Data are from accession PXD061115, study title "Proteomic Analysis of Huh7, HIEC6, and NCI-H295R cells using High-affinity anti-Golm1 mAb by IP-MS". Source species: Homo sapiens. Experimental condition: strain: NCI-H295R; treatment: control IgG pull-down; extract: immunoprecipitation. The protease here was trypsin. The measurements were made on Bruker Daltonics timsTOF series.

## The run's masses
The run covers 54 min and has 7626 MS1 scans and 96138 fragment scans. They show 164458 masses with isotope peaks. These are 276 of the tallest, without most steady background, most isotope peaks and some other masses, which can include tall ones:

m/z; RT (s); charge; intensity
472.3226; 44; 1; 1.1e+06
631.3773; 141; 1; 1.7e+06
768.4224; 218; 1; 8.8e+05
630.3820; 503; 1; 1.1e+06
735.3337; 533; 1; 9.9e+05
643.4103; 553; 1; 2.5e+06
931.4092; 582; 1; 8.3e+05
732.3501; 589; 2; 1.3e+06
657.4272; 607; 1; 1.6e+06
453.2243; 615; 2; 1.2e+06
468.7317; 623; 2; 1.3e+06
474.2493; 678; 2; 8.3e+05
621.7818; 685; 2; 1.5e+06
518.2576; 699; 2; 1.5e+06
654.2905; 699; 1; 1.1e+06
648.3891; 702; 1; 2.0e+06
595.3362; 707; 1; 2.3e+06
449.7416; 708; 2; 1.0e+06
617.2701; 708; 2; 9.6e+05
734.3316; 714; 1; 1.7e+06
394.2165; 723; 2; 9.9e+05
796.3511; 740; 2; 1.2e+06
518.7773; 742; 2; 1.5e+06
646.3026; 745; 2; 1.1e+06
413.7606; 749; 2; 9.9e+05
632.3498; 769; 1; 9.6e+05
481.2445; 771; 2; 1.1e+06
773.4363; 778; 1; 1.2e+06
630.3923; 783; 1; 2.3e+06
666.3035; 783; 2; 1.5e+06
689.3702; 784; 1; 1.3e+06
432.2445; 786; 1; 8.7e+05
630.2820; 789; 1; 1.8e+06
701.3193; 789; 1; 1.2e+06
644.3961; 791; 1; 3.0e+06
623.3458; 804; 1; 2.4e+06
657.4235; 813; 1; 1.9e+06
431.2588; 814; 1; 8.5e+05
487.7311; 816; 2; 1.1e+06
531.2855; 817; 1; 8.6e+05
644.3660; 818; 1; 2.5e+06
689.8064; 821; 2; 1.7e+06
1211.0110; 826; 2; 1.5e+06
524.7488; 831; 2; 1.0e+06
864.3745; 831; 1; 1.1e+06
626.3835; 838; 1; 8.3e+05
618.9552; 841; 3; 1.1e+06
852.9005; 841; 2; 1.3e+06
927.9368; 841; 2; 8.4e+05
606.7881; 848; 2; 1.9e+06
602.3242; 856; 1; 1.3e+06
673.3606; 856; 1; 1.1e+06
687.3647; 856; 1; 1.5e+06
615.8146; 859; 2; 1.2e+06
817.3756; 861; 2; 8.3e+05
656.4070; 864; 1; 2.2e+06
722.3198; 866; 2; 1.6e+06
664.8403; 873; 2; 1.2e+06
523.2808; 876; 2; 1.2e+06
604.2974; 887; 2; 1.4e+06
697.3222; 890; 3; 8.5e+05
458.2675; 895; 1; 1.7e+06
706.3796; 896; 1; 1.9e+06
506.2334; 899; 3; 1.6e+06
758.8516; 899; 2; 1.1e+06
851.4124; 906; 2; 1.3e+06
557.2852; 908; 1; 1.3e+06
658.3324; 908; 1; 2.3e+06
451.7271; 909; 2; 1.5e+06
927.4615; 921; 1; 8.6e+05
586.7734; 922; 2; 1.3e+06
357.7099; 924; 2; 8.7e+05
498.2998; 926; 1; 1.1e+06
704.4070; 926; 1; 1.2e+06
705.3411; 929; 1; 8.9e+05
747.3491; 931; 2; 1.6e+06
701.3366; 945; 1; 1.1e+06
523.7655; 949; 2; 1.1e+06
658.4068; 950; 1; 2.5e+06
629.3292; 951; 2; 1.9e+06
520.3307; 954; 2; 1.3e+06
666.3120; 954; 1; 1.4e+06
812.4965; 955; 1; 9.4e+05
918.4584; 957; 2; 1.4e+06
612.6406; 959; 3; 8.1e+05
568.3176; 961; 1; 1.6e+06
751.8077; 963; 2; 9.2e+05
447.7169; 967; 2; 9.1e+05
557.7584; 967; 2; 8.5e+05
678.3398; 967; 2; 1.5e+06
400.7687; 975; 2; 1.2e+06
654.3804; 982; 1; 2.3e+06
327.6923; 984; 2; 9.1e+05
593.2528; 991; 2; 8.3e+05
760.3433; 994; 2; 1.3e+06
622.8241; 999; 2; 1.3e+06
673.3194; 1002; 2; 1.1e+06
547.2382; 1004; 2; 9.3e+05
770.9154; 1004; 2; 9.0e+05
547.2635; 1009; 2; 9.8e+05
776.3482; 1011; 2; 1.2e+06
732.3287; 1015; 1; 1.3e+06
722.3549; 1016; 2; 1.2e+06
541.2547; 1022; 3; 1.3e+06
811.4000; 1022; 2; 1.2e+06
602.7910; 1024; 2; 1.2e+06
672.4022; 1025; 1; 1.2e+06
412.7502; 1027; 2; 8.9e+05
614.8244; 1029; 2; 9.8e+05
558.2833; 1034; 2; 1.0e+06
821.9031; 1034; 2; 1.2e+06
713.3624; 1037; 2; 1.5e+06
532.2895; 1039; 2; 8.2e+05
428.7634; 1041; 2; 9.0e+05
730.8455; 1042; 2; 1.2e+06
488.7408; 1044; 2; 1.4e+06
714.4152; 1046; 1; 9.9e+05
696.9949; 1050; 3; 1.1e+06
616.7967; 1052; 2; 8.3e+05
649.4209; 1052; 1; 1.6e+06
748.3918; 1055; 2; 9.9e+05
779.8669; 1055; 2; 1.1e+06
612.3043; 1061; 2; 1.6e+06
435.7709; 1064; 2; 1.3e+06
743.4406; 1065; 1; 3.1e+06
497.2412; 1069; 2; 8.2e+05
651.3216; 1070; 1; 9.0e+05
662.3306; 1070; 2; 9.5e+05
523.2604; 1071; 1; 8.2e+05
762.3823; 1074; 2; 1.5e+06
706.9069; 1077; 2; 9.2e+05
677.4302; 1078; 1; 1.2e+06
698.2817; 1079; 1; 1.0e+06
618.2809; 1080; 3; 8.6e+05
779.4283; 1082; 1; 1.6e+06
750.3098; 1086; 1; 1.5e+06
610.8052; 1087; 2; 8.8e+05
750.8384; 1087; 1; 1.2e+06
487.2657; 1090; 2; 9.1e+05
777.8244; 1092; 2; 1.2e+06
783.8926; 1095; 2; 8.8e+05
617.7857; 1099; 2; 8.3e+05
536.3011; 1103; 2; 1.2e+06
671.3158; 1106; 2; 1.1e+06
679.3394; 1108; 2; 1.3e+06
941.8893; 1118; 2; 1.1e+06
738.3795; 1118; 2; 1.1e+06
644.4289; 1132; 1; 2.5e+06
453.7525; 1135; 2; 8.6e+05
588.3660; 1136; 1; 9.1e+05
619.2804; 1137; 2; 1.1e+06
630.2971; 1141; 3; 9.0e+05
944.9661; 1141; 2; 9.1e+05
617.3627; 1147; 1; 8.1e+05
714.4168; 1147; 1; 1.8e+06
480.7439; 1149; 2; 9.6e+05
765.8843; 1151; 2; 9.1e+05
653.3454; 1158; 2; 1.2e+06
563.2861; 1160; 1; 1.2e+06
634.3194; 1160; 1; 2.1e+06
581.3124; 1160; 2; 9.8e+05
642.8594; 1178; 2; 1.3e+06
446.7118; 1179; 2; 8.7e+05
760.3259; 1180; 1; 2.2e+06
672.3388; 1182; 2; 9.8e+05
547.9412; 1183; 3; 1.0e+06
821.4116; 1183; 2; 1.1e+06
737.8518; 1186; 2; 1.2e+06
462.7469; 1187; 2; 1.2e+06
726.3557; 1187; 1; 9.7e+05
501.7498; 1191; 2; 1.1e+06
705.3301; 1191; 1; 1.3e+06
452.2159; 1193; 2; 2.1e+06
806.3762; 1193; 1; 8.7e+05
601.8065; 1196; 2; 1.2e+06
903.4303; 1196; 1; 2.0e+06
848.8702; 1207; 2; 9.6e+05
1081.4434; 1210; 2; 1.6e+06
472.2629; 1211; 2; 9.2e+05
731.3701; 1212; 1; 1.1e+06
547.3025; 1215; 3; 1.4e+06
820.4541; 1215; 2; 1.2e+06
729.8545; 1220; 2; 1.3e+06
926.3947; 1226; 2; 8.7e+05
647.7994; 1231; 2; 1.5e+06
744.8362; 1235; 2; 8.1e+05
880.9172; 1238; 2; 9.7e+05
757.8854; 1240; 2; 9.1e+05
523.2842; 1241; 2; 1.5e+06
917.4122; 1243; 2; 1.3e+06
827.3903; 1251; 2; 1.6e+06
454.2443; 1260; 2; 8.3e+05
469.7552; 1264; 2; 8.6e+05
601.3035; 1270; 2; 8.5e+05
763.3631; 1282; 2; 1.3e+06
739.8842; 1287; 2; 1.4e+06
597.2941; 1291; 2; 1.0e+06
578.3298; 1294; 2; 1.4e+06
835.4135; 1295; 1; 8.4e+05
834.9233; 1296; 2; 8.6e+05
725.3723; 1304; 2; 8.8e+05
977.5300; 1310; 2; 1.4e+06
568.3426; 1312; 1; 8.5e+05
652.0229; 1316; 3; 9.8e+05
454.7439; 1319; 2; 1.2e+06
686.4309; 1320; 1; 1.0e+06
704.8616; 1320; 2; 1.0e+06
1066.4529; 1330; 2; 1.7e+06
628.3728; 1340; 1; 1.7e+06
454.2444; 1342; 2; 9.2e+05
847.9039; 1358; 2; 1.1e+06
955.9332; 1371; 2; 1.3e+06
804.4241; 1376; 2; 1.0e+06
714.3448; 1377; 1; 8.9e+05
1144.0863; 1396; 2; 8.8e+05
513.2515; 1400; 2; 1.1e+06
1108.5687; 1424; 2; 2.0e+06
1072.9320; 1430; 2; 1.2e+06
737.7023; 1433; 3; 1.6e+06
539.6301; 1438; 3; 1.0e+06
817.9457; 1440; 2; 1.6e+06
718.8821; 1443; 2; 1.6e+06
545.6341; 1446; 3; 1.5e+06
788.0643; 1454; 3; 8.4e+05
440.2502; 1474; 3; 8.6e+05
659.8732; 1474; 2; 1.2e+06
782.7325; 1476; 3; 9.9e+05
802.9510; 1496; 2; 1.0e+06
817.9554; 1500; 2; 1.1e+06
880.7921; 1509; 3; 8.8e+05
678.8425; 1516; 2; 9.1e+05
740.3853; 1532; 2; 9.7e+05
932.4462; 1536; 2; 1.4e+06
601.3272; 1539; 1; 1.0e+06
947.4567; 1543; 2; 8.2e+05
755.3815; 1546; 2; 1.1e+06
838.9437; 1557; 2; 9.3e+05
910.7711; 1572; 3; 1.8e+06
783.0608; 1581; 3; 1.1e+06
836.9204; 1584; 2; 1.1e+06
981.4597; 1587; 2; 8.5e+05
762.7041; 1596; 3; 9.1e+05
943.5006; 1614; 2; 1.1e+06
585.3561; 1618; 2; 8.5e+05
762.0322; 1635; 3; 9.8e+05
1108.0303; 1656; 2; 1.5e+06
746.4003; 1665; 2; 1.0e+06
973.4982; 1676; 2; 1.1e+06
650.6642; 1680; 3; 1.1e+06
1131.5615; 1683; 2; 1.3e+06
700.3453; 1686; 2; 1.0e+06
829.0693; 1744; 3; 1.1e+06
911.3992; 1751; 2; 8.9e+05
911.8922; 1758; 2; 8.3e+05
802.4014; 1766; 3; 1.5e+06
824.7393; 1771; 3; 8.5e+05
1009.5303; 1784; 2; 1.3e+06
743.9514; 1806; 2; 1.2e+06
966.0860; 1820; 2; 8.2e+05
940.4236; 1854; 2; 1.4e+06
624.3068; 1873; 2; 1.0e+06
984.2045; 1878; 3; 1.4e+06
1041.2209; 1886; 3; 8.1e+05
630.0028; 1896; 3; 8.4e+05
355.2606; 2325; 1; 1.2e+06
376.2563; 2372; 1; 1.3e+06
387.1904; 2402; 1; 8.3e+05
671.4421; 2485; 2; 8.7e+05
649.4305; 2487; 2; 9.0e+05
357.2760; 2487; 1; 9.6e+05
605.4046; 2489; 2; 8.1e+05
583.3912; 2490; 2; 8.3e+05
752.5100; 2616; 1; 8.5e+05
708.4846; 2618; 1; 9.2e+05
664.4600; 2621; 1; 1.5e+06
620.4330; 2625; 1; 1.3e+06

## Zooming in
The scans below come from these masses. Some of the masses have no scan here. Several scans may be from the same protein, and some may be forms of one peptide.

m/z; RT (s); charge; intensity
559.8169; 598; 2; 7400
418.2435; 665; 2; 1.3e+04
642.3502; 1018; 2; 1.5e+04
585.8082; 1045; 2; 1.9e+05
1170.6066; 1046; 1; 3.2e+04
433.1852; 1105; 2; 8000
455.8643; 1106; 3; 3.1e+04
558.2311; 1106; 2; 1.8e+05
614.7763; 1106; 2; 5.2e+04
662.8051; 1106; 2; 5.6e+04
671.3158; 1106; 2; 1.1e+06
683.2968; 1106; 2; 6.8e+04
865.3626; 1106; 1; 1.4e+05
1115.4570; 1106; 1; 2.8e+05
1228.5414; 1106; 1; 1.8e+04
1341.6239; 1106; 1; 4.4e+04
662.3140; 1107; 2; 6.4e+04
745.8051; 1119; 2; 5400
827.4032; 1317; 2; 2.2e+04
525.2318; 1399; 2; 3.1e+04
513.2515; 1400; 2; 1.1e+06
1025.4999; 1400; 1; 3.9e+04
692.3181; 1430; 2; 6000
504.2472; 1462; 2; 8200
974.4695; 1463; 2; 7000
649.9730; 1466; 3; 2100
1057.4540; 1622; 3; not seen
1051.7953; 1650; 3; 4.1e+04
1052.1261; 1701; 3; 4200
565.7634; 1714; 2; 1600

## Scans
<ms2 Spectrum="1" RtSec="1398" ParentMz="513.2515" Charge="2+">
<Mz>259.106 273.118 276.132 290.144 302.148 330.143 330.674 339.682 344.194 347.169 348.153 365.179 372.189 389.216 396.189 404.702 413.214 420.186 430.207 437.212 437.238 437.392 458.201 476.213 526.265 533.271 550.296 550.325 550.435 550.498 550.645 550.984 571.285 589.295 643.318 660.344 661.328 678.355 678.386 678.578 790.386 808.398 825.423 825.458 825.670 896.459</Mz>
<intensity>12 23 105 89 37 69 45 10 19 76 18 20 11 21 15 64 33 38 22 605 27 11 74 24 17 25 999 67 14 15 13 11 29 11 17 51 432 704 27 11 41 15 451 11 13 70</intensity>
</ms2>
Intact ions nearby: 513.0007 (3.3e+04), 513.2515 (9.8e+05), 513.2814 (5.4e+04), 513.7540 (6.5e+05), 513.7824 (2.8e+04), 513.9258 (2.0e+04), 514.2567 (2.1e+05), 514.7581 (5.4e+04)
Sequence: EAFQLFDR
Certainty: 99%
Fragment assignments:
290.144  y2 +DR
437.212  y3 +F
550.296  y4 +L
678.355  y5 +Q
339.682  y5++
825.423  y6 +F
413.214  y6++
896.459  y7 +A
348.153  b3 +EAF
476.213  b4 +Q
589.295  b5 +L
273.118  y2-NH3
420.186  y3-NH3
533.271  y4-NH3
660.344  y5-H2O
661.328  y5-NH3
330.674  y5-H2O++
808.398  y6-NH3
404.702  y6-NH3++
330.143  b3-H2O
458.201  b4-H2O
571.285  b5-H2O
276.132  internal FQ
347.169  internal AFQ
389.216  internal FQL

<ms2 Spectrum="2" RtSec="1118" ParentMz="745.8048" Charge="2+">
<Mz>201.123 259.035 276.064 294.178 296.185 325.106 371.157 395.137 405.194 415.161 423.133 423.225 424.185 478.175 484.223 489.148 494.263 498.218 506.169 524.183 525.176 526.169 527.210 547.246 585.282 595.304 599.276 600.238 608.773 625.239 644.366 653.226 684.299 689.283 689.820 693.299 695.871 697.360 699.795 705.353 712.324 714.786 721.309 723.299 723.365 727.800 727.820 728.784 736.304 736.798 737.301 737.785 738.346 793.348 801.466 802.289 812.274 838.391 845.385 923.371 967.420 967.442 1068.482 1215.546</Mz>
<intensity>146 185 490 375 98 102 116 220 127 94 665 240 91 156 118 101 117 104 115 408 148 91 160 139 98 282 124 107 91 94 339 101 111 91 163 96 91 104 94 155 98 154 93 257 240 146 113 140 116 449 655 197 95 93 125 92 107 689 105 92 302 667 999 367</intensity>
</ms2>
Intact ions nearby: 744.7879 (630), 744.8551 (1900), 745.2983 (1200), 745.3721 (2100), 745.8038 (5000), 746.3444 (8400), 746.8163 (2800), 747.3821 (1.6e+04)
Sequence: C[+57.0215]DFTEDQTAEFK
Certainty: 99%
Fragment assignments:
294.178  y2 +FK
423.225  y3 +E
494.263  y4 +A
595.304  y5 +T
723.365  y6 +Q
838.391  y7 +D
967.442  y8 +E
484.223  y8++
1068.482  y9 +T
1215.546  y10 +F
276.064  b2 +C[+57.0215]D
423.133  b3 +F
524.183  b4 +T
653.226  b5 +E
705.353  y6-H2O
599.276  y10-H2O++
506.169  b4-H2O
395.137  a3
736.798  parent-H2O++
737.301  parent-NH3++

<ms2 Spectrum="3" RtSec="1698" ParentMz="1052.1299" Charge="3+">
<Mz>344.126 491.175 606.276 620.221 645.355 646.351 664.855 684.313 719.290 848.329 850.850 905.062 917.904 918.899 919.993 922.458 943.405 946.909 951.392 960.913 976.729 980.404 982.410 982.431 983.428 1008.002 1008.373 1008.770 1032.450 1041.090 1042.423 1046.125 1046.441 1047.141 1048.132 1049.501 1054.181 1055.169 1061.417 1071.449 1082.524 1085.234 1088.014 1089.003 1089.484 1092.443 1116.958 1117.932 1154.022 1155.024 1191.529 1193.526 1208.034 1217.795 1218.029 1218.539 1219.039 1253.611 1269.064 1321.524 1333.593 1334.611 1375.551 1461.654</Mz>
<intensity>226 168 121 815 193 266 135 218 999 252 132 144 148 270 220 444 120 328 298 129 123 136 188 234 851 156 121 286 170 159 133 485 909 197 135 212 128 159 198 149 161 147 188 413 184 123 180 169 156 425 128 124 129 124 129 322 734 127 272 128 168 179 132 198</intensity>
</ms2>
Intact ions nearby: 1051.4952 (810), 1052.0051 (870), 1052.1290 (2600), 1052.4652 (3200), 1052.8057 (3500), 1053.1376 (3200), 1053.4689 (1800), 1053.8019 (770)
Sequence: MTEEEVEMLVAGHEDSN[+0.9840]GC[+57.0215]INYEELVR
Certainty: 65%
Other possibilities: MTEEEVEMLVAGHEDSNGC[+57.0215]INYEELVR at M+1, 5%; none of these, 30%
Either deamidation, or the instrument picked a heavier isotope.
Fragment assignments for the leading candidate:
645.355  y5
922.458  y7 +NY
684.313  y11++
946.909  y16++
982.431  y17++ +A
1154.022  y20++ +MLV
1218.539  y21++ +E
1461.654  y25++
491.175  b4
620.221  b5 +E
719.290  b6 +V
848.329  b7 +E
1092.443  b9 +ML
1191.529  b10 +V
850.850  b15++
980.404  b18++ +SN[+0.9840]G
1116.958  b20++ +C[+57.0215]I
344.126  b3-H2O
1375.551  b24-H2O++
1046.125  parent-H2O+++
1046.441  parent-NH3+++
1219.039  y21++ iso1

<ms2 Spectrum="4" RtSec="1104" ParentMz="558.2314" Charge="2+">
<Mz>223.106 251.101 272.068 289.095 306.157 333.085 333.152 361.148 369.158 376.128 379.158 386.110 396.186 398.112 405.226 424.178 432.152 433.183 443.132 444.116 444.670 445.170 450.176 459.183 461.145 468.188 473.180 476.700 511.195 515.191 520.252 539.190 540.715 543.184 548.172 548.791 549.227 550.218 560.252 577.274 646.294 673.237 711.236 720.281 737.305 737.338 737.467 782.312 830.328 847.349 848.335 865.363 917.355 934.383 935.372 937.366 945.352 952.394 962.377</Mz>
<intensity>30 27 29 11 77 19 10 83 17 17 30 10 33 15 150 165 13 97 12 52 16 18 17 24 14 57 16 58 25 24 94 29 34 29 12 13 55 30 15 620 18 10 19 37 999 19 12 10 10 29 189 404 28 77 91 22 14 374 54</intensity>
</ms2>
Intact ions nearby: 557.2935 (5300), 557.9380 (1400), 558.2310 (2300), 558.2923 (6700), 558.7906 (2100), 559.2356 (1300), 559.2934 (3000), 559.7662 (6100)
Sequence: YSQC[+57.0215]GDVMR
Certainty: 99%
Fragment assignments:
306.157  y2 +MR
405.226  y3 +V
520.252  y4 +D
577.274  y5 +G
737.305  y6 +C[+57.0215]
369.158  y6++
865.363  y7 +Q
433.183  y7++
952.394  y8 +S
476.700  y8++
251.101  b2 +YS
379.158  b3 +Q
539.190  b4 +C[+57.0215]
711.236  b6 +GD
560.252  y5-NH3
720.281  y6-NH3
847.349  y7-H2O
848.335  y7-NH3
424.178  y7-H2O++
934.383  y8-H2O
935.372  y8-NH3
468.188  y8-NH3++
361.148  b3-H2O
223.106  a2
511.195  a4
549.227  parent-H2O++
289.095  internal QC[+57.0215]
333.085  internal C[+57.0215]GD
376.128  internal SQC[+57.0215]
432.152  internal C[+57.0215]GDV
461.145  internal QC[+57.0215]GD

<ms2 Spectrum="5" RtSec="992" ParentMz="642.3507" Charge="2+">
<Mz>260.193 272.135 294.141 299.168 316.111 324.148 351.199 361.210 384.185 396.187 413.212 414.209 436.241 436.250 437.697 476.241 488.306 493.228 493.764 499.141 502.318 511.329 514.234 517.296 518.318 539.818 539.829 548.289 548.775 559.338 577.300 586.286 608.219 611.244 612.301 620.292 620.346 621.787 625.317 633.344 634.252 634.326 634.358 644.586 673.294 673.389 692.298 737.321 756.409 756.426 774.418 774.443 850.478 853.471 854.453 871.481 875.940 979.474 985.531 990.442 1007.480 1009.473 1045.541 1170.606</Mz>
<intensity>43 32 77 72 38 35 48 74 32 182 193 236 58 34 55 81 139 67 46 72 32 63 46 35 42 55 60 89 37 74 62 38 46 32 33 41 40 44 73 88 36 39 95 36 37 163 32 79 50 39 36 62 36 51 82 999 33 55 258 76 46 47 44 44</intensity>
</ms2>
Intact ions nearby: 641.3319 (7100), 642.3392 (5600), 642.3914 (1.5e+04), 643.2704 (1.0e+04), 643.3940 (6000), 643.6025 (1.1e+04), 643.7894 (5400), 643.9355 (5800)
Sequence: LGQNPTNAEVLK
Certainty: 99%
Fragment assignments:
260.193  y2 +LK
488.306  y4 +EV
559.338  y5 +A
673.389  y6 +N
774.443  y7 +T
871.481  y8 +P
436.250  y8++
985.531  y9 +N
1170.606  y11 +GQ
299.168  b3 +LGQ
413.212  b4 +N
756.426  y7-H2O
853.471  y8-H2O
854.453  y8-NH3
548.289  y10-H2O++
548.775  y10-NH3++
577.300  y11-NH3++
396.187  b4-NH3
1007.480  b10-NH3
633.344  parent-H2O++
384.185  internal PTNA

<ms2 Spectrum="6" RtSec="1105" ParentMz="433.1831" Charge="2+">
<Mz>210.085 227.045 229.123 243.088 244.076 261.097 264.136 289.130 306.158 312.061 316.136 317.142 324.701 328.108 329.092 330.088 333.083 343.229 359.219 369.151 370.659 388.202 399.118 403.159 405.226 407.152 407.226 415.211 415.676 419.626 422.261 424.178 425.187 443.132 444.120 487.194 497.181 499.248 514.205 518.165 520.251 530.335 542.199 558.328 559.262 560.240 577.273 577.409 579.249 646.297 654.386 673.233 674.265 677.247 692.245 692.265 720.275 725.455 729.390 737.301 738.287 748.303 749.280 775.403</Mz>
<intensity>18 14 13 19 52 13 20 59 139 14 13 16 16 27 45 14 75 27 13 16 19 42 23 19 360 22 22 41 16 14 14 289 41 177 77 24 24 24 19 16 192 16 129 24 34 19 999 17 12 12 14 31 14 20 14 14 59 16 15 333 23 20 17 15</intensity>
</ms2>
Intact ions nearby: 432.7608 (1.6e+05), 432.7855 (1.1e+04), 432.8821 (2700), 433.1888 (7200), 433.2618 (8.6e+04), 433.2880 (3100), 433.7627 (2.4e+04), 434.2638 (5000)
Compared with scan 4, this peptide measures about 250.10 Da lighter. The two peak together, so the shorter may have broken off the longer in the ion source. Shared peaks include scan 4's y2, y3, y4, y5, y6 and y6++.
Sequence: QC[+57.0215]GDVMR
Certainty: 99%
Fragment assignments:
306.158  y2 +MR
405.226  y3 +V
520.251  y4 +D
577.273  y5 +G
737.301  y6 +C[+57.0215]
369.151  y6++
289.130  y2-NH3
388.202  y3-NH3
559.262  y5-H2O
560.240  y5-NH3
720.275  y6-NH3
328.108  b3-H2O
329.092  b3-NH3
443.132  b4-H2O
444.120  b4-NH3
542.199  b5-H2O
673.233  b6-H2O
261.097  a2
424.178  parent-H2O++
333.083  internal C[+57.0215]GD
403.159  internal GDVM

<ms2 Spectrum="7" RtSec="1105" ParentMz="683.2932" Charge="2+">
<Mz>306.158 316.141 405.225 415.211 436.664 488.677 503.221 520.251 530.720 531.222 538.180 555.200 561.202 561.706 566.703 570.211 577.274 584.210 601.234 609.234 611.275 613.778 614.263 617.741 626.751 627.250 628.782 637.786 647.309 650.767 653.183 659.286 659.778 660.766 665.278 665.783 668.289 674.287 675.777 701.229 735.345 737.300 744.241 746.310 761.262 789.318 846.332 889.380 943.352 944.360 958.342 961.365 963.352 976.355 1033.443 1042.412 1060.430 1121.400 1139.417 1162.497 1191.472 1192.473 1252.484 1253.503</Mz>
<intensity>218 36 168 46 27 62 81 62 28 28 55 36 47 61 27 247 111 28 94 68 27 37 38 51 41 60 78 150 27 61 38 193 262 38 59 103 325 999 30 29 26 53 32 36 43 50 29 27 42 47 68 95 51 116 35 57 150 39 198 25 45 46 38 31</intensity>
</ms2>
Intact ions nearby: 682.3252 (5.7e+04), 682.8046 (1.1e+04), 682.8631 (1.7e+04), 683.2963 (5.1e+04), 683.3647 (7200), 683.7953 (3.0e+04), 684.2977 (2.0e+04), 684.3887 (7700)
Sequence: unknown

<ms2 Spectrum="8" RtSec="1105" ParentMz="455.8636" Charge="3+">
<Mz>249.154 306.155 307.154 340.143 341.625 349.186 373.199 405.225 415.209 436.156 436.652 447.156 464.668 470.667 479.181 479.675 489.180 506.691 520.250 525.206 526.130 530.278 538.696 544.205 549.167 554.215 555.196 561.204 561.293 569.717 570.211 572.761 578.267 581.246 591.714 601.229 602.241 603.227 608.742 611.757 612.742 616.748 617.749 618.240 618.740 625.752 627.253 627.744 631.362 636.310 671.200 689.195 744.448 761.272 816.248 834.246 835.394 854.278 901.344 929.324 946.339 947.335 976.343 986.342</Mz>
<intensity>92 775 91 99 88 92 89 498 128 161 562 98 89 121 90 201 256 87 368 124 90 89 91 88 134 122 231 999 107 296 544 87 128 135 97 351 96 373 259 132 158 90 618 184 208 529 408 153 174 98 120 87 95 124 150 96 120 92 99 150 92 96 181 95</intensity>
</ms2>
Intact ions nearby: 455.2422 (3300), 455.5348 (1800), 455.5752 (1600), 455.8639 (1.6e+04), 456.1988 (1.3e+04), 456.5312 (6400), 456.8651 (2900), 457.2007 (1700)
Sequence: ILYSQC[+57.0215]GDVMR and an aluminium ion in place of three protons (+23.958 Da), position not fixed by the fragments
Certainty: 90%
Fragment assignments:
306.155  y2 +MR
405.225  y3 +V
544.205  y4 +D[+23.9581]
601.229  y5 +G
761.272  y6 +C[+57.0215]
976.343  y8 +SQ
570.211  y9++ +Y
436.156  y7-H2O++
436.652  y7-NH3++
479.675  y8-H2O++
561.204  y9-H2O++
617.749  y10-H2O++
618.240  y10-NH3++
618.740  y10-NH3++ iso1

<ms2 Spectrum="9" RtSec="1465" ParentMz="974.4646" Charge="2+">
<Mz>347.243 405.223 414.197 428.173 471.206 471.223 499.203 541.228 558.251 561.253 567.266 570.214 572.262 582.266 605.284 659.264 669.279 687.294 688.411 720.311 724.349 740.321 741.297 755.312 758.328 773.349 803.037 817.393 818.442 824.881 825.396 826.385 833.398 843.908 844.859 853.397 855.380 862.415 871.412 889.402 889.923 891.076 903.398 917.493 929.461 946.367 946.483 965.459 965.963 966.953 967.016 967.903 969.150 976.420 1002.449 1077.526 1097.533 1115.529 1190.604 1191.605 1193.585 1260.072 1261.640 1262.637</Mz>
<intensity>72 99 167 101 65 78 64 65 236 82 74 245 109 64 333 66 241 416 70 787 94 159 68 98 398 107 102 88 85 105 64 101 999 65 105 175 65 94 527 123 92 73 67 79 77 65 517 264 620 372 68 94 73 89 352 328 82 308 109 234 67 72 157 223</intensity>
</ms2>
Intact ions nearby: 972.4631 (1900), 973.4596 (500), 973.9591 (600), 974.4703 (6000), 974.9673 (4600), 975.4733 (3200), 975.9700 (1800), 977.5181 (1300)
Sequence: AVENGSEALMILDDQTNK
Certainty: 99%
Fragment assignments:
605.284  y5
720.311  y6 +D
833.398  y7 +L
946.483  y8 +I
1077.526  y9 +M
1190.604  y10 +L
1261.640  y11 +A
824.881  y15++
889.402  y16++ +E
414.197  b4
471.223  b5 +G
558.251  b6 +S
687.294  b7 +E
758.328  b8 +A
871.412  b9 +L
1002.449  b10 +M
1115.529  b11 +I
929.461  y8-NH3
541.228  b6-NH3
669.279  b7-H2O
740.321  b8-H2O
741.297  b8-NH3
853.397  b9-H2O
1097.533  b11-H2O
965.459  parent-H2O++
965.963  parent-NH3++
1262.637  y11 iso1

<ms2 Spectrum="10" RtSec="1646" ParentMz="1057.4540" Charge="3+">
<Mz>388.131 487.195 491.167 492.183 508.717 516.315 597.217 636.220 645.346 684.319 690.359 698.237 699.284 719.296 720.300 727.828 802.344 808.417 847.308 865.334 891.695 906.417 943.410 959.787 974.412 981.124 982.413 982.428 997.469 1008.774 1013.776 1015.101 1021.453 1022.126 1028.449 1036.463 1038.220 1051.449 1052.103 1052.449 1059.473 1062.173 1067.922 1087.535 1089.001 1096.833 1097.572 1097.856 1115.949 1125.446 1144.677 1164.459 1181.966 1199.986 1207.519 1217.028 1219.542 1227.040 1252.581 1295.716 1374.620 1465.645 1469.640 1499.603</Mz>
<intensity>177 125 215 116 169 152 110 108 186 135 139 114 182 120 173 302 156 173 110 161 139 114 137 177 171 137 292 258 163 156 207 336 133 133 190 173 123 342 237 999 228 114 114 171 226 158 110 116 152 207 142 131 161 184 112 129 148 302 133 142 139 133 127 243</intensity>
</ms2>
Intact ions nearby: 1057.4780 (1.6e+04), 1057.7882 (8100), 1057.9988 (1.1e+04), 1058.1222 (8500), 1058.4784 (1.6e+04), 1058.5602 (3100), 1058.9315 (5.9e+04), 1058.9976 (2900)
Sequence: M[+15.9949]TEEEVEMLVAGHEDSNGC[+57.0215]IN[+0.9840]YEELVR
Certainty: 55%
Other possibilities: MTEEEVEM[+15.9949]LVAGHEDSNGC[+57.0215]IN[+0.9840]YEELVR, 20%; MTEEEVEM[+15.9949]LVAGHEDSN[+0.9840]GC[+57.0215]INYEELVR, 10%
The doubt is over which residue is modified.
Fragment assignments for the leading candidate:
516.315  y4
645.346  y5 +E
808.417  y6 +Y
684.319  y11++
727.828  y12++ +S
982.428  y17++
636.220  b5
1207.519  b10
1067.922  b19++
1181.966  b21++ +IN[+0.9840]
906.417  y7-NH3
1115.949  b20-NH3++
1051.449  parent-H2O+++

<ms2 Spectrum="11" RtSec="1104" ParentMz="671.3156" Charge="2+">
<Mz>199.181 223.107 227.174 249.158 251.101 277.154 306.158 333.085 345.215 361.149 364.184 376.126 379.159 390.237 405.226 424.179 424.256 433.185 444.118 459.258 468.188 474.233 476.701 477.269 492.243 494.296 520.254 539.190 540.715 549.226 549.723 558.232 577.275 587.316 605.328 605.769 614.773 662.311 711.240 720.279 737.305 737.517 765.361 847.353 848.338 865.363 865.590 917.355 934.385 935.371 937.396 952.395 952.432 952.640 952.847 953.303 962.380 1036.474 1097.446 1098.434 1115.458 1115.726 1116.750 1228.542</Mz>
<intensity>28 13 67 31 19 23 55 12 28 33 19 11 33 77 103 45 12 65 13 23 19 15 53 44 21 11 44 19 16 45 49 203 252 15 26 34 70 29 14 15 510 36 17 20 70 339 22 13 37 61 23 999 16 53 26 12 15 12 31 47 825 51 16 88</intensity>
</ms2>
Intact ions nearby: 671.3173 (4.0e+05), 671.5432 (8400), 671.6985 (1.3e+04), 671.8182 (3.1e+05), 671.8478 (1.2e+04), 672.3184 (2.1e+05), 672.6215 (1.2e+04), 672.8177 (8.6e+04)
Against scan 8, the neutral mass is about 23.95 Da lighter. Shared peaks include scan 8's y2 and y3. Moved by the same mass, divided by the ion's charge: scan 8's y4 to 520.254, y5 to 577.275, y6 to 737.305, y8 to 952.395, y9++ to 558.232.
Sequence: ILYSQC[+57.0215]GDVMR
Certainty: 99%
Fragment assignments:
306.158  y2 +MR
405.226  y3 +V
520.254  y4 +D
577.275  y5 +G
737.305  y6 +C[+57.0215]
865.363  y7 +Q
433.185  y7++
952.395  y8 +S
476.701  y8++
1115.458  y9 +Y
558.232  y9++
1228.542  y10 +L
614.773  y10++
227.174  b2 +IL
390.237  b3 +Y
477.269  b4 +S
605.328  b5 +Q
765.361  b6 +C[+57.0215]
1036.474  b9 +GDV
720.279  y6-NH3
847.353  y7-H2O
848.338  y7-NH3
424.179  y7-H2O++
934.385  y8-H2O
935.371  y8-NH3
468.188  y8-NH3++
1097.446  y9-H2O
1098.434  y9-NH3
549.226  y9-H2O++
549.723  y9-NH3++
605.769  y10-H2O++
459.258  b4-H2O
587.316  b5-H2O
199.181  a2
662.311  parent-H2O++
223.107  internal YS-CO
249.158  internal LY-CO
251.101  internal YS
277.154  internal LY
333.085  internal C[+57.0215]GD
361.149  internal YSQ-H2O
364.184  internal LYS
376.126  internal SQC[+57.0215]
379.159  internal YSQ
492.243  internal LYSQ
539.190  internal YSQC[+57.0215]

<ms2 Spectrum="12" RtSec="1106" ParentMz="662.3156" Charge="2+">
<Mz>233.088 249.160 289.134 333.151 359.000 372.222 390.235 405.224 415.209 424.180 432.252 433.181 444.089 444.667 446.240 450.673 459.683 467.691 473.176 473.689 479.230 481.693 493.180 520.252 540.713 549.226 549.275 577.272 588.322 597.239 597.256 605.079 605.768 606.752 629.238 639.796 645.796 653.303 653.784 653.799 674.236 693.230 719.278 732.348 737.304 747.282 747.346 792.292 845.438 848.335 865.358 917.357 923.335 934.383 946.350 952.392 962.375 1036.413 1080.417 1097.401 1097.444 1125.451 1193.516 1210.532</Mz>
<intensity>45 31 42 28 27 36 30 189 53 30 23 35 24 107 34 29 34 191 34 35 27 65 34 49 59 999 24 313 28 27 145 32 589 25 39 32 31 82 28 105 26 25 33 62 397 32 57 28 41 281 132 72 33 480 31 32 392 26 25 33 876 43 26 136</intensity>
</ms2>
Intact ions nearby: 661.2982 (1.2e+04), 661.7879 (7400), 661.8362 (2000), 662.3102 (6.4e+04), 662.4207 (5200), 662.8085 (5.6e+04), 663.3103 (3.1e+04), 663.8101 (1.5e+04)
Against scan 11, the neutral mass is about 18.00 Da lighter. Shared peaks include scan 11's b3, y3, y4, y5, y6, y7 and y7++. Shifted by that mass, divided by the ion's charge: scan 11's b6 to 747.346, y8 to 934.383, y8++ to 467.691, y9 to 1097.444, y9++ to 549.226.
Sequence: ILYS[-18.0106]QC[+57.0215]GDVMR
Certainty: 90%
Fragment assignments:
405.224  y3 +VMR
520.252  y4 +D
577.272  y5 +G
737.304  y6 +C[+57.0215]
865.358  y7 +Q
433.181  y7++
934.383  y8 +S[-18.0106]
467.691  y8++
1097.444  y9 +Y
549.226  y9++
1210.532  y10 +L
605.768  y10++
390.235  b3 +ILY
747.346  b6 +S[-18.0106]QC[+57.0215]
289.134  y2-NH3
848.335  y7-NH3
424.180  y7-H2O++
917.357  y8-NH3
1080.417  y9-NH3
540.713  y9-NH3++
1193.516  y10-NH3
597.256  y10-NH3++
372.222  b3-H2O
653.303  parent-H2O++
653.799  parent-NH3++

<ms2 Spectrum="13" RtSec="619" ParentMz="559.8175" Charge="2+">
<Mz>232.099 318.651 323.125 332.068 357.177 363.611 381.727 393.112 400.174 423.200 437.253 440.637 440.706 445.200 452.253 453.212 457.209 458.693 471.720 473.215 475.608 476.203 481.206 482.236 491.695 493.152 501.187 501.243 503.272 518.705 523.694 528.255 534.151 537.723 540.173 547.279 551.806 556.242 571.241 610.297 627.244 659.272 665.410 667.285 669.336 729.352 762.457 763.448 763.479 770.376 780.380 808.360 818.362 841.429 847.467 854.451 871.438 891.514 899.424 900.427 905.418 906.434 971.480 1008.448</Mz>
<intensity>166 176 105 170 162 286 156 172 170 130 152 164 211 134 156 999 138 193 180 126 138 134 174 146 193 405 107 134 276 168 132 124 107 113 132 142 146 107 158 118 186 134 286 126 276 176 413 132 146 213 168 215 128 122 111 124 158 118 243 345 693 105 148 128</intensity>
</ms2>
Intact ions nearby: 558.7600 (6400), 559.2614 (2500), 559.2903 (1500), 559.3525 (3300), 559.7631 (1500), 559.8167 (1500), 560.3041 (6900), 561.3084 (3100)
Sequence: INEPPKPAPR
Certainty: 90%
Fragment assignments:
665.410  y6
762.457  y7 +P
891.514  y8 +E
503.272  y9++ +N
357.177  b3 +INE
847.467  b8
437.253  y8-H2O++

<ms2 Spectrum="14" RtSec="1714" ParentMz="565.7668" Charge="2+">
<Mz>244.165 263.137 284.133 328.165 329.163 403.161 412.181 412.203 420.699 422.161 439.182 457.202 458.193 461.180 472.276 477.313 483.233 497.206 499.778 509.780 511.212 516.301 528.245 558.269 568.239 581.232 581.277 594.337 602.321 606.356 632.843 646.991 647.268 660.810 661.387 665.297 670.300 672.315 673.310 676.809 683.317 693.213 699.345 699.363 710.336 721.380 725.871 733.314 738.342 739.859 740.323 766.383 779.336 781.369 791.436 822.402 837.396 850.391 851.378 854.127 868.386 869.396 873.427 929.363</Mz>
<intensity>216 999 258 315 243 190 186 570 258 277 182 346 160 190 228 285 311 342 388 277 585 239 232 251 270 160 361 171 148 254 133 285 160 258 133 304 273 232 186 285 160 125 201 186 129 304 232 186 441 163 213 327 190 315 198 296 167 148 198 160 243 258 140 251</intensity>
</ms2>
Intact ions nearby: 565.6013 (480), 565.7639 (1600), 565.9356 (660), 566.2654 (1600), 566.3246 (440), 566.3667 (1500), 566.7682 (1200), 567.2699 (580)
Sequence: QEAQAGPWPF
Certainty: 55%
Other possibilities: none of these, 45%
Fragment assignments:
263.137  y2 +PF
873.427  y8
457.202  b4
528.245  b5 +A
868.386  b8 +GPW
511.212  b5-NH3
568.239  b6-NH3
665.297  b7-NH3
850.391  b8-H2O
851.378  b8-NH3
869.396  b8 iso1

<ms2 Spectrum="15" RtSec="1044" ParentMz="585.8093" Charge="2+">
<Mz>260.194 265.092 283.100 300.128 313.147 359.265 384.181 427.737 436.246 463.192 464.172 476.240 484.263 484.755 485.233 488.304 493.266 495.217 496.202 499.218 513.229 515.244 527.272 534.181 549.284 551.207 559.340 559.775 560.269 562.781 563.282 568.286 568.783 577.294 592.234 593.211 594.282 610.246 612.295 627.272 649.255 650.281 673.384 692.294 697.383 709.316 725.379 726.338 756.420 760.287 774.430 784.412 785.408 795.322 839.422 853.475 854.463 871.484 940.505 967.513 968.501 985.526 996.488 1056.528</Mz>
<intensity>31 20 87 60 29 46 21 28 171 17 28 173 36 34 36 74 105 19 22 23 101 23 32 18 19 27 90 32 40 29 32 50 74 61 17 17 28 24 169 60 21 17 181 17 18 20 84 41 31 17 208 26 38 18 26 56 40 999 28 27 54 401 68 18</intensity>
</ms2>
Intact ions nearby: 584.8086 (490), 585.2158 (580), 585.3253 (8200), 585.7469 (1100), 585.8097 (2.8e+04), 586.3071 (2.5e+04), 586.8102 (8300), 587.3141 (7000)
Relative to scan 5, this peptide measures about 113.08 Da lighter. The peaks in common include that scan's y2, y4, y5, y6, y7, y8, y8++ and y9. Moved by the same mass: scan 5's b4 to 300.128 (b3 here).
Sequence: GQNPTNAEVLK
Certainty: 99%
Fragment assignments:
260.194  y2 +LK
359.265  y3 +V
488.304  y4 +E
559.340  y5 +A
673.384  y6 +N
774.430  y7 +T
871.484  y8 +P
436.246  y8++
985.526  y9 +N
493.266  y9++
300.128  b3 +GQN
756.420  y7-H2O
853.475  y8-H2O
854.463  y8-NH3
427.737  y8-NH3++
967.513  y9-H2O
968.501  y9-NH3
484.263  y9-H2O++
484.755  y9-NH3++
283.100  b3-NH3
795.322  b8-NH3
577.294  parent-NH3++
313.147  internal NPT
513.229  internal PTNAE
612.295  internal PTNAEV

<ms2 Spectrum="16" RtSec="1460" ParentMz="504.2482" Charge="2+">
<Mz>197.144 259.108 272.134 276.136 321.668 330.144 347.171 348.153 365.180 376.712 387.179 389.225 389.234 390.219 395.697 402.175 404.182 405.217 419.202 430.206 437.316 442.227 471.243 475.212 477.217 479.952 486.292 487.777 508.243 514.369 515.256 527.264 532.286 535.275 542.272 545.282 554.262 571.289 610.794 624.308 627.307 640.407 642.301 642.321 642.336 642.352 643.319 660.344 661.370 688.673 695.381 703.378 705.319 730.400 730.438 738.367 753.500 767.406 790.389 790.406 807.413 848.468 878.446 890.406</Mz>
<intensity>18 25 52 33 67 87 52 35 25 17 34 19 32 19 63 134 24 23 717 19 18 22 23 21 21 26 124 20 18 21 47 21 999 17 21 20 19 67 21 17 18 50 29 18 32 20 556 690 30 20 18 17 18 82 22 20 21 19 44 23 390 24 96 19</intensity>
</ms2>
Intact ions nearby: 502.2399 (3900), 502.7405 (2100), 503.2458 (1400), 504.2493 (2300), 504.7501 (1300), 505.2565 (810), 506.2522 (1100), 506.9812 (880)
Relative to scan 1, this peptide measures about 18.01 Da lighter. Recurring here: that scan's b3. Shifted by that mass: scan 1's y2 to 272.134, y3 to 419.202, y4 to 532.286, y5 to 660.344, y6 to 807.413.
Sequence: EAFQLFD[-18.0106]R
Certainty: 85%
Other possibilities: none of these, 15%
Fragment assignments:
272.134  y2 +D[-18.0106]R
419.202  y3 +F
532.286  y4 +L
660.344  y5 +Q
807.413  y6 +F
878.446  y7 +A
348.153  b3 +EAF
402.175  y3-NH3
515.256  y4-NH3
642.336  y5-H2O
643.319  y5-NH3
321.668  y5-H2O++
790.389  y6-NH3
395.697  y6-NH3++
330.144  b3-H2O
571.289  b5-H2O
276.136  internal FQ
347.171  internal AFQ

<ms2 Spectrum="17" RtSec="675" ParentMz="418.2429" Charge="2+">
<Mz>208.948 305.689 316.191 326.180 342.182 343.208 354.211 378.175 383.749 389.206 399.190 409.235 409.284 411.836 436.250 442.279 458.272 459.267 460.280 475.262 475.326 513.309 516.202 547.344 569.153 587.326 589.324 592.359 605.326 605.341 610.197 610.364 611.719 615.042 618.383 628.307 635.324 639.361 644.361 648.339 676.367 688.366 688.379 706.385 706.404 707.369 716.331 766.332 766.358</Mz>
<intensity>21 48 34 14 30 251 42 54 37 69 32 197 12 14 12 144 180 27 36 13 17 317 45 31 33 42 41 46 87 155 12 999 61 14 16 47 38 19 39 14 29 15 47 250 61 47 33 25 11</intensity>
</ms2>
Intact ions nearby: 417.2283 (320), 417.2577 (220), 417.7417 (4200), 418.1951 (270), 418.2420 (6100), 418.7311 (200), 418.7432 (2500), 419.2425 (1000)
Sequence: QPPAVPAR
Certainty: 99%
Fragment assignments:
343.208  y3 +PAR
442.279  y4 +V
513.309  y5 +A
610.364  y6 +P
305.689  y6++
354.211  y7++ +P
326.180  y3-NH3
475.262  b5-H2O
409.235  parent-H2O++
436.250  internal PAVPA

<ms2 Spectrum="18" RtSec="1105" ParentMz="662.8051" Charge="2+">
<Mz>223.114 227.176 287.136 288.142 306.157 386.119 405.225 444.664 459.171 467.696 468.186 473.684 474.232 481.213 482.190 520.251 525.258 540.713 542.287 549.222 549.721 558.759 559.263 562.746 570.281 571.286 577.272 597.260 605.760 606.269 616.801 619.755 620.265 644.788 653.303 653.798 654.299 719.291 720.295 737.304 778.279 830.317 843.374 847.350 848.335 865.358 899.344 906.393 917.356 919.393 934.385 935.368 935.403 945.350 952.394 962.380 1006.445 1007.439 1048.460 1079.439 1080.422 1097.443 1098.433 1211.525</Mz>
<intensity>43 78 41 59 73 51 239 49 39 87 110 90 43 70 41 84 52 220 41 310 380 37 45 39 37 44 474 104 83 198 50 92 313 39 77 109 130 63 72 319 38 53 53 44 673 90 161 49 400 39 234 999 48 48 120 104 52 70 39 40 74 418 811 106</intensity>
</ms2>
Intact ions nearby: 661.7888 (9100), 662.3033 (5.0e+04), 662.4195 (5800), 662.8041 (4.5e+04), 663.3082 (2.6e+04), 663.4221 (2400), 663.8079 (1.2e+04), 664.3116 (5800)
Sequence: unknown

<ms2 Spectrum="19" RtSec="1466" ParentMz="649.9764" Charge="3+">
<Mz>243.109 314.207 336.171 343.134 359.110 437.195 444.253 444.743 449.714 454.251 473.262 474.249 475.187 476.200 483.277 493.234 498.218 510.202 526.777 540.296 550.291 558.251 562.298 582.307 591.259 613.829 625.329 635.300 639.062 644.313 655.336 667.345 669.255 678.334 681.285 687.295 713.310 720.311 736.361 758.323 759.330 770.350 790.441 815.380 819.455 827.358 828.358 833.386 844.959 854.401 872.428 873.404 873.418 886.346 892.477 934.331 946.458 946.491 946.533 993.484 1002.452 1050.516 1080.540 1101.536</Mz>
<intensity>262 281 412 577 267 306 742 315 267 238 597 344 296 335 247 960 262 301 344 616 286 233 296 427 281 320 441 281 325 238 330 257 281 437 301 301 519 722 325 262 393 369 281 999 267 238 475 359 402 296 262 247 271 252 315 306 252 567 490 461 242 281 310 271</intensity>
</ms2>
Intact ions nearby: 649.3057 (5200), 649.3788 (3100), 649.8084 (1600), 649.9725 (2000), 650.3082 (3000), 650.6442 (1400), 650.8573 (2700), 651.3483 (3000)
The same neutral mass as scan 9, in a different charge state and at about the same time. Recurring here: that scan's b6, b7, b8, b10, y6, y7 and y8.
Sequence: AVENGSEALMILDDQTNK
Certainty: 90%
Fragment assignments:
720.311  y6
833.386  y7 +L
946.491  y8 +I
558.251  b6
687.295  b7 +E
758.323  b8 +A
1002.452  b10 +LM
815.380  y7-H2O
854.401  b9-NH3
644.313  parent-NH3+++

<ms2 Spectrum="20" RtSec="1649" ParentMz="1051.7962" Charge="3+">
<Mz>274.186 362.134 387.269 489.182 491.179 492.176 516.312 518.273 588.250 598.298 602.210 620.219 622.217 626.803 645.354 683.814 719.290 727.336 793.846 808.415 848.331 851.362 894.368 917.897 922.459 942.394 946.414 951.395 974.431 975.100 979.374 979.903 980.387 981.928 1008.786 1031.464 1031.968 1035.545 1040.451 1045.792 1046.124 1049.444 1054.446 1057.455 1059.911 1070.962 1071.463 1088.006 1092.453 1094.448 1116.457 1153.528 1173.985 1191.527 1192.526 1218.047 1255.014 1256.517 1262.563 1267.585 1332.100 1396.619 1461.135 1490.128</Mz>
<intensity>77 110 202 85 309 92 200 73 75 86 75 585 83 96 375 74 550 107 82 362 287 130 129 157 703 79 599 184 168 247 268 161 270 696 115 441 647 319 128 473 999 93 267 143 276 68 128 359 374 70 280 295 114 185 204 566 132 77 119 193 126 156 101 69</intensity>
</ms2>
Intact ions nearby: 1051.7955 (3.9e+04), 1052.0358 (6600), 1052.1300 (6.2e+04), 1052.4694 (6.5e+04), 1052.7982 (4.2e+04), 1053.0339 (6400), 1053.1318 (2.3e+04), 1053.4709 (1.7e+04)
Sequence: MTEEEVEMLVAGHEDSNGC[+57.0215]INYEELVR
Certainty: 99%
Fragment assignments:
274.186  y2 +VR
387.269  y3 +L
516.312  y4 +E
645.354  y5 +E
808.415  y6 +Y
922.459  y7 +N
1035.545  y8 +I
518.273  y8++
598.298  y9++ +C[+57.0215]
626.803  y10++ +G
683.814  y11++ +N
727.336  y12++ +S
917.897  y15++ +HED
946.414  y16++ +G
981.928  y17++ +A
1031.464  y18++ +V
1088.006  y19++ +L
1153.528  y20++ +M
1218.047  y21++ +E
1267.585  y22++ +V
1332.100  y23++ +E
1396.619  y24++ +E
1461.135  y25++ +E
974.431  y25+++
362.134  b3 +MTE
491.179  b4 +E
620.219  b5 +E
719.290  b6 +V
848.331  b7 +E
979.374  b8 +M
1092.453  b9 +L
1191.527  b10 +V
1262.563  b11 +A
894.368  b16++
951.395  b17++ +N
979.903  b18++ +G
1059.911  b19++ +C[+57.0215]
1116.457  b20++ +I
1255.014  b22++ +NY
1490.128  b26++
602.210  b5-H2O
942.394  b17-H2O++
1045.792  parent-H2O+++
1046.124  parent-NH3+++
489.182  internal TEEE
1031.968  y18++ iso1
1192.526  b10 iso1

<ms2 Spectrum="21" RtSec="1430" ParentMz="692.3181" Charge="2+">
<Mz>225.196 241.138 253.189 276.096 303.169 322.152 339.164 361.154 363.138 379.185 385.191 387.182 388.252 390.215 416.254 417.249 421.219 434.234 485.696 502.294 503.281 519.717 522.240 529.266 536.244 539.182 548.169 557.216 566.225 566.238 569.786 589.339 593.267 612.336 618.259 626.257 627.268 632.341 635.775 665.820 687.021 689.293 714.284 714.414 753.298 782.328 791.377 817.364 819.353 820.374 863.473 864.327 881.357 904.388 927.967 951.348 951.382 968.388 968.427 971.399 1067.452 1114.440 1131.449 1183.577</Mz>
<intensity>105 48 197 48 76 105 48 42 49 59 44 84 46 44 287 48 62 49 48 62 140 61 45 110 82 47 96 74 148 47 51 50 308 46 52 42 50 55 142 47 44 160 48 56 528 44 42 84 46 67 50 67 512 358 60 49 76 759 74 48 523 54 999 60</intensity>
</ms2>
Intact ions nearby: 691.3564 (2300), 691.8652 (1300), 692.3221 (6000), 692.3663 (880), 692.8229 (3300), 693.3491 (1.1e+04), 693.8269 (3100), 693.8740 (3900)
Sequence: [+26.0157]-ILYSQC[+57.0215]GDVM[+15.9949]R
Certainty: 80%
Other possibilities: none of these, 20%
Fragment assignments:
322.152  y2 +M[+15.9949]R
421.219  y3 +V
536.244  y4 +D
593.267  y5 +G
753.298  y6 +C[+57.0215]
881.357  y7 +Q
968.388  y8 +S
1131.449  y9 +Y
566.225  y9++
253.189  b2 +[+26.0157]-IL
416.254  b3 +Y
503.281  b4 +S
791.377  b6 +QC[+57.0215]
529.266  y5-CH4SO
864.327  y7-NH3
904.388  y8-CH4SO
951.348  y8-NH3
1067.452  y9-CH4SO
1114.440  y9-NH3
557.216  y9-H2O++
225.196  a2
388.252  a3

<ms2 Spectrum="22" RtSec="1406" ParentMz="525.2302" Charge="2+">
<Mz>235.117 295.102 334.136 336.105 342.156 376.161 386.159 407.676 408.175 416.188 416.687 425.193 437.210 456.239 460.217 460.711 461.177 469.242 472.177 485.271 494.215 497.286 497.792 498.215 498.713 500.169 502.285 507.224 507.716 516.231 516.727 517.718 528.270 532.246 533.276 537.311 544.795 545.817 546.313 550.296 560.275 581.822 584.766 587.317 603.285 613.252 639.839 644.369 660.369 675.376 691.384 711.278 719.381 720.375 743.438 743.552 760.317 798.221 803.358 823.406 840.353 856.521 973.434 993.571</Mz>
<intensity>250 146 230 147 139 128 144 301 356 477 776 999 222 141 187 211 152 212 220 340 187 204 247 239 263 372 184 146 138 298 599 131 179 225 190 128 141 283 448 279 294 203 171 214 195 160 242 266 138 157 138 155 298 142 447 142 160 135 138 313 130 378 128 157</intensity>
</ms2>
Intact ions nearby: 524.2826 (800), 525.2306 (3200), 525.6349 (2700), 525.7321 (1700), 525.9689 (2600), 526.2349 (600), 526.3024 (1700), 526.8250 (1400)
Sequence: unidentified

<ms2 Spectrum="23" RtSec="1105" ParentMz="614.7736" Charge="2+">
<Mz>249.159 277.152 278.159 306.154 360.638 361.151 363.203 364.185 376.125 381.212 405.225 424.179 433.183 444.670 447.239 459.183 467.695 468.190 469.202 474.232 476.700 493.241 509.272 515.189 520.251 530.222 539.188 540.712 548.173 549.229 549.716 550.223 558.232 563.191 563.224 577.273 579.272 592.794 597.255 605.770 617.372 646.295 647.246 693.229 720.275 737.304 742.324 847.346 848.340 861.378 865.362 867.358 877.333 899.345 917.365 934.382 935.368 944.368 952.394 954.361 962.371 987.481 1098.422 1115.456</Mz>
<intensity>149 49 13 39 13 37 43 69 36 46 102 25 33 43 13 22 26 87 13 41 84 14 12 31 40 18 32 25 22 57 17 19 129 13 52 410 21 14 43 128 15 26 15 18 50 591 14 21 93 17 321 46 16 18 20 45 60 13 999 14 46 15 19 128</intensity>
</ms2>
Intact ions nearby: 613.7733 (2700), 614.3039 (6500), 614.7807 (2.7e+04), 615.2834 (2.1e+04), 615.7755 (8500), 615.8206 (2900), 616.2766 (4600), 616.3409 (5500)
Compared with scan 11, this peptide measures about 113.08 Da lighter. The two peak together, so the shorter may have broken off the longer in the ion source. Recurring here: scan 11's y5, y6, y7, y7++, y8, y8++, y9 and y9++. Moved by the same mass: scan 11's b3 to 277.152 (b2 here), b4 to 364.185 (b3 here).
Sequence: LYSQC[+57.0215]GDVMR
Certainty: 99%
Fragment assignments:
405.225  y3 +VMR
520.251  y4 +D
577.273  y5 +G
737.304  y6 +C[+57.0215]
865.362  y7 +Q
433.183  y7++
952.394  y8 +S
476.700  y8++
1115.456  y9 +Y
558.232  y9++
277.152  b2 +LY
364.185  b3 +S
720.275  y6-NH3
360.638  y6-NH3++
847.346  y7-H2O
848.340  y7-NH3
424.179  y7-H2O++
934.382  y8-H2O
935.368  y8-NH3
467.695  y8-H2O++
468.190  y8-NH3++
1098.422  y9-NH3
549.229  y9-H2O++
549.716  y9-NH3++
474.232  b4-H2O
249.159  a2
605.770  parent-H2O++
376.125  internal SQC[+57.0215]
539.188  internal YSQC[+57.0215]
550.223  y9-NH3++ iso1

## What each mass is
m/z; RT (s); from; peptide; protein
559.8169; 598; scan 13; INEPPKPAPR; DAB2
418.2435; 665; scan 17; QPPAVPAR; DAB2
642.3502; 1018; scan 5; LGQNPTNAEVLK; MYL6 (or a close relative)
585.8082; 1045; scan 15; GQNPTNAEVLK; MYL6 (or a close relative)
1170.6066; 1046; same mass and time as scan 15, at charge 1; GQNPTNAEVLK; MYL6 (or a close relative)
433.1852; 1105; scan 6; QC[+57.0215]GDVMR; MYL6 (or a close relative)
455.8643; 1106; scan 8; ILYSQC[+57.0215]GDVMR, carrying an aluminium ion in place of three protons (+23.958 Da) at an undetermined site; MYL6 (or a close relative)
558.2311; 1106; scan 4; YSQC[+57.0215]GDVMR; MYL6 (or a close relative)
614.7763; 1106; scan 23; LYSQC[+57.0215]GDVMR; MYL6 (or a close relative)
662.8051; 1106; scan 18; not assigned; -
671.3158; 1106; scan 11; ILYSQC[+57.0215]GDVMR; MYL6 (or a close relative)
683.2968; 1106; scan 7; not assigned; -
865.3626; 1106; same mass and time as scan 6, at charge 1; QC[+57.0215]GDVMR; MYL6 (or a close relative)
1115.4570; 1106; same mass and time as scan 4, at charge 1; YSQC[+57.0215]GDVMR; MYL6 (or a close relative)
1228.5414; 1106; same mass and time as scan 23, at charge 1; LYSQC[+57.0215]GDVMR; MYL6 (or a close relative)
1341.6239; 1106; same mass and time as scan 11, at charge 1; ILYSQC[+57.0215]GDVMR; MYL6 (or a close relative)
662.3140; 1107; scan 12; ILYS[-18.0106]QC[+57.0215]GDVMR; MYL6 (or a close relative)
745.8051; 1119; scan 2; C[+57.0215]DFTEDQTAEFK; MYL6
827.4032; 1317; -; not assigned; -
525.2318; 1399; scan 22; not assigned; -
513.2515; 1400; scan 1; EAFQLFDR; MYL6
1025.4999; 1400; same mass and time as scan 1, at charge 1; EAFQLFDR; MYL6
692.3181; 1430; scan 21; [+26.0157]-ILYSQC[+57.0215]GDVM[+15.9949]R (uncertain); MYL6 (or a close relative), if the peptide is right
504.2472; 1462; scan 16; EAFQLFD[-18.0106]R; MYL6
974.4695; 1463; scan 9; AVENGSEALMILDDQTNK; DAB2
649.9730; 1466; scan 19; AVENGSEALMILDDQTNK; DAB2
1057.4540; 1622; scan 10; M[+15.9949]TEEEVEMLVAGHEDSNGC[+57.0215]IN[+0.9840]YEELVR (site uncertain); a variant or close relative of MYL6
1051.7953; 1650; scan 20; MTEEEVEMLVAGHEDSNGC[+57.0215]INYEELVR; a variant or close relative of MYL6
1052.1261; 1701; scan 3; MTEEEVEMLVAGHEDSN[+0.9840]GC[+57.0215]INYEELVR (uncertain); a variant or close relative of MYL6, if the peptide is right
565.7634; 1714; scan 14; QEAQAGPWPF (uncertain); DAB2, if the peptide is right

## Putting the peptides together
- Scans 1, 2, 4, 5, 6, 8, 10, 11, 12, 15, 16, 20 and 23: 9 peptides of Myosin light polypeptide 6 (MYL6, P60660) or of its close relatives. Scans 3 and 21 may belong here too.
- Scans 9, 13, 17 and 19: 3 peptides of Disabled homolog 2 (DAB2, P98082). These scans cover residues 188-205, 662-669 and 711-720 of its 770 residues. Scan 14 may belong here too.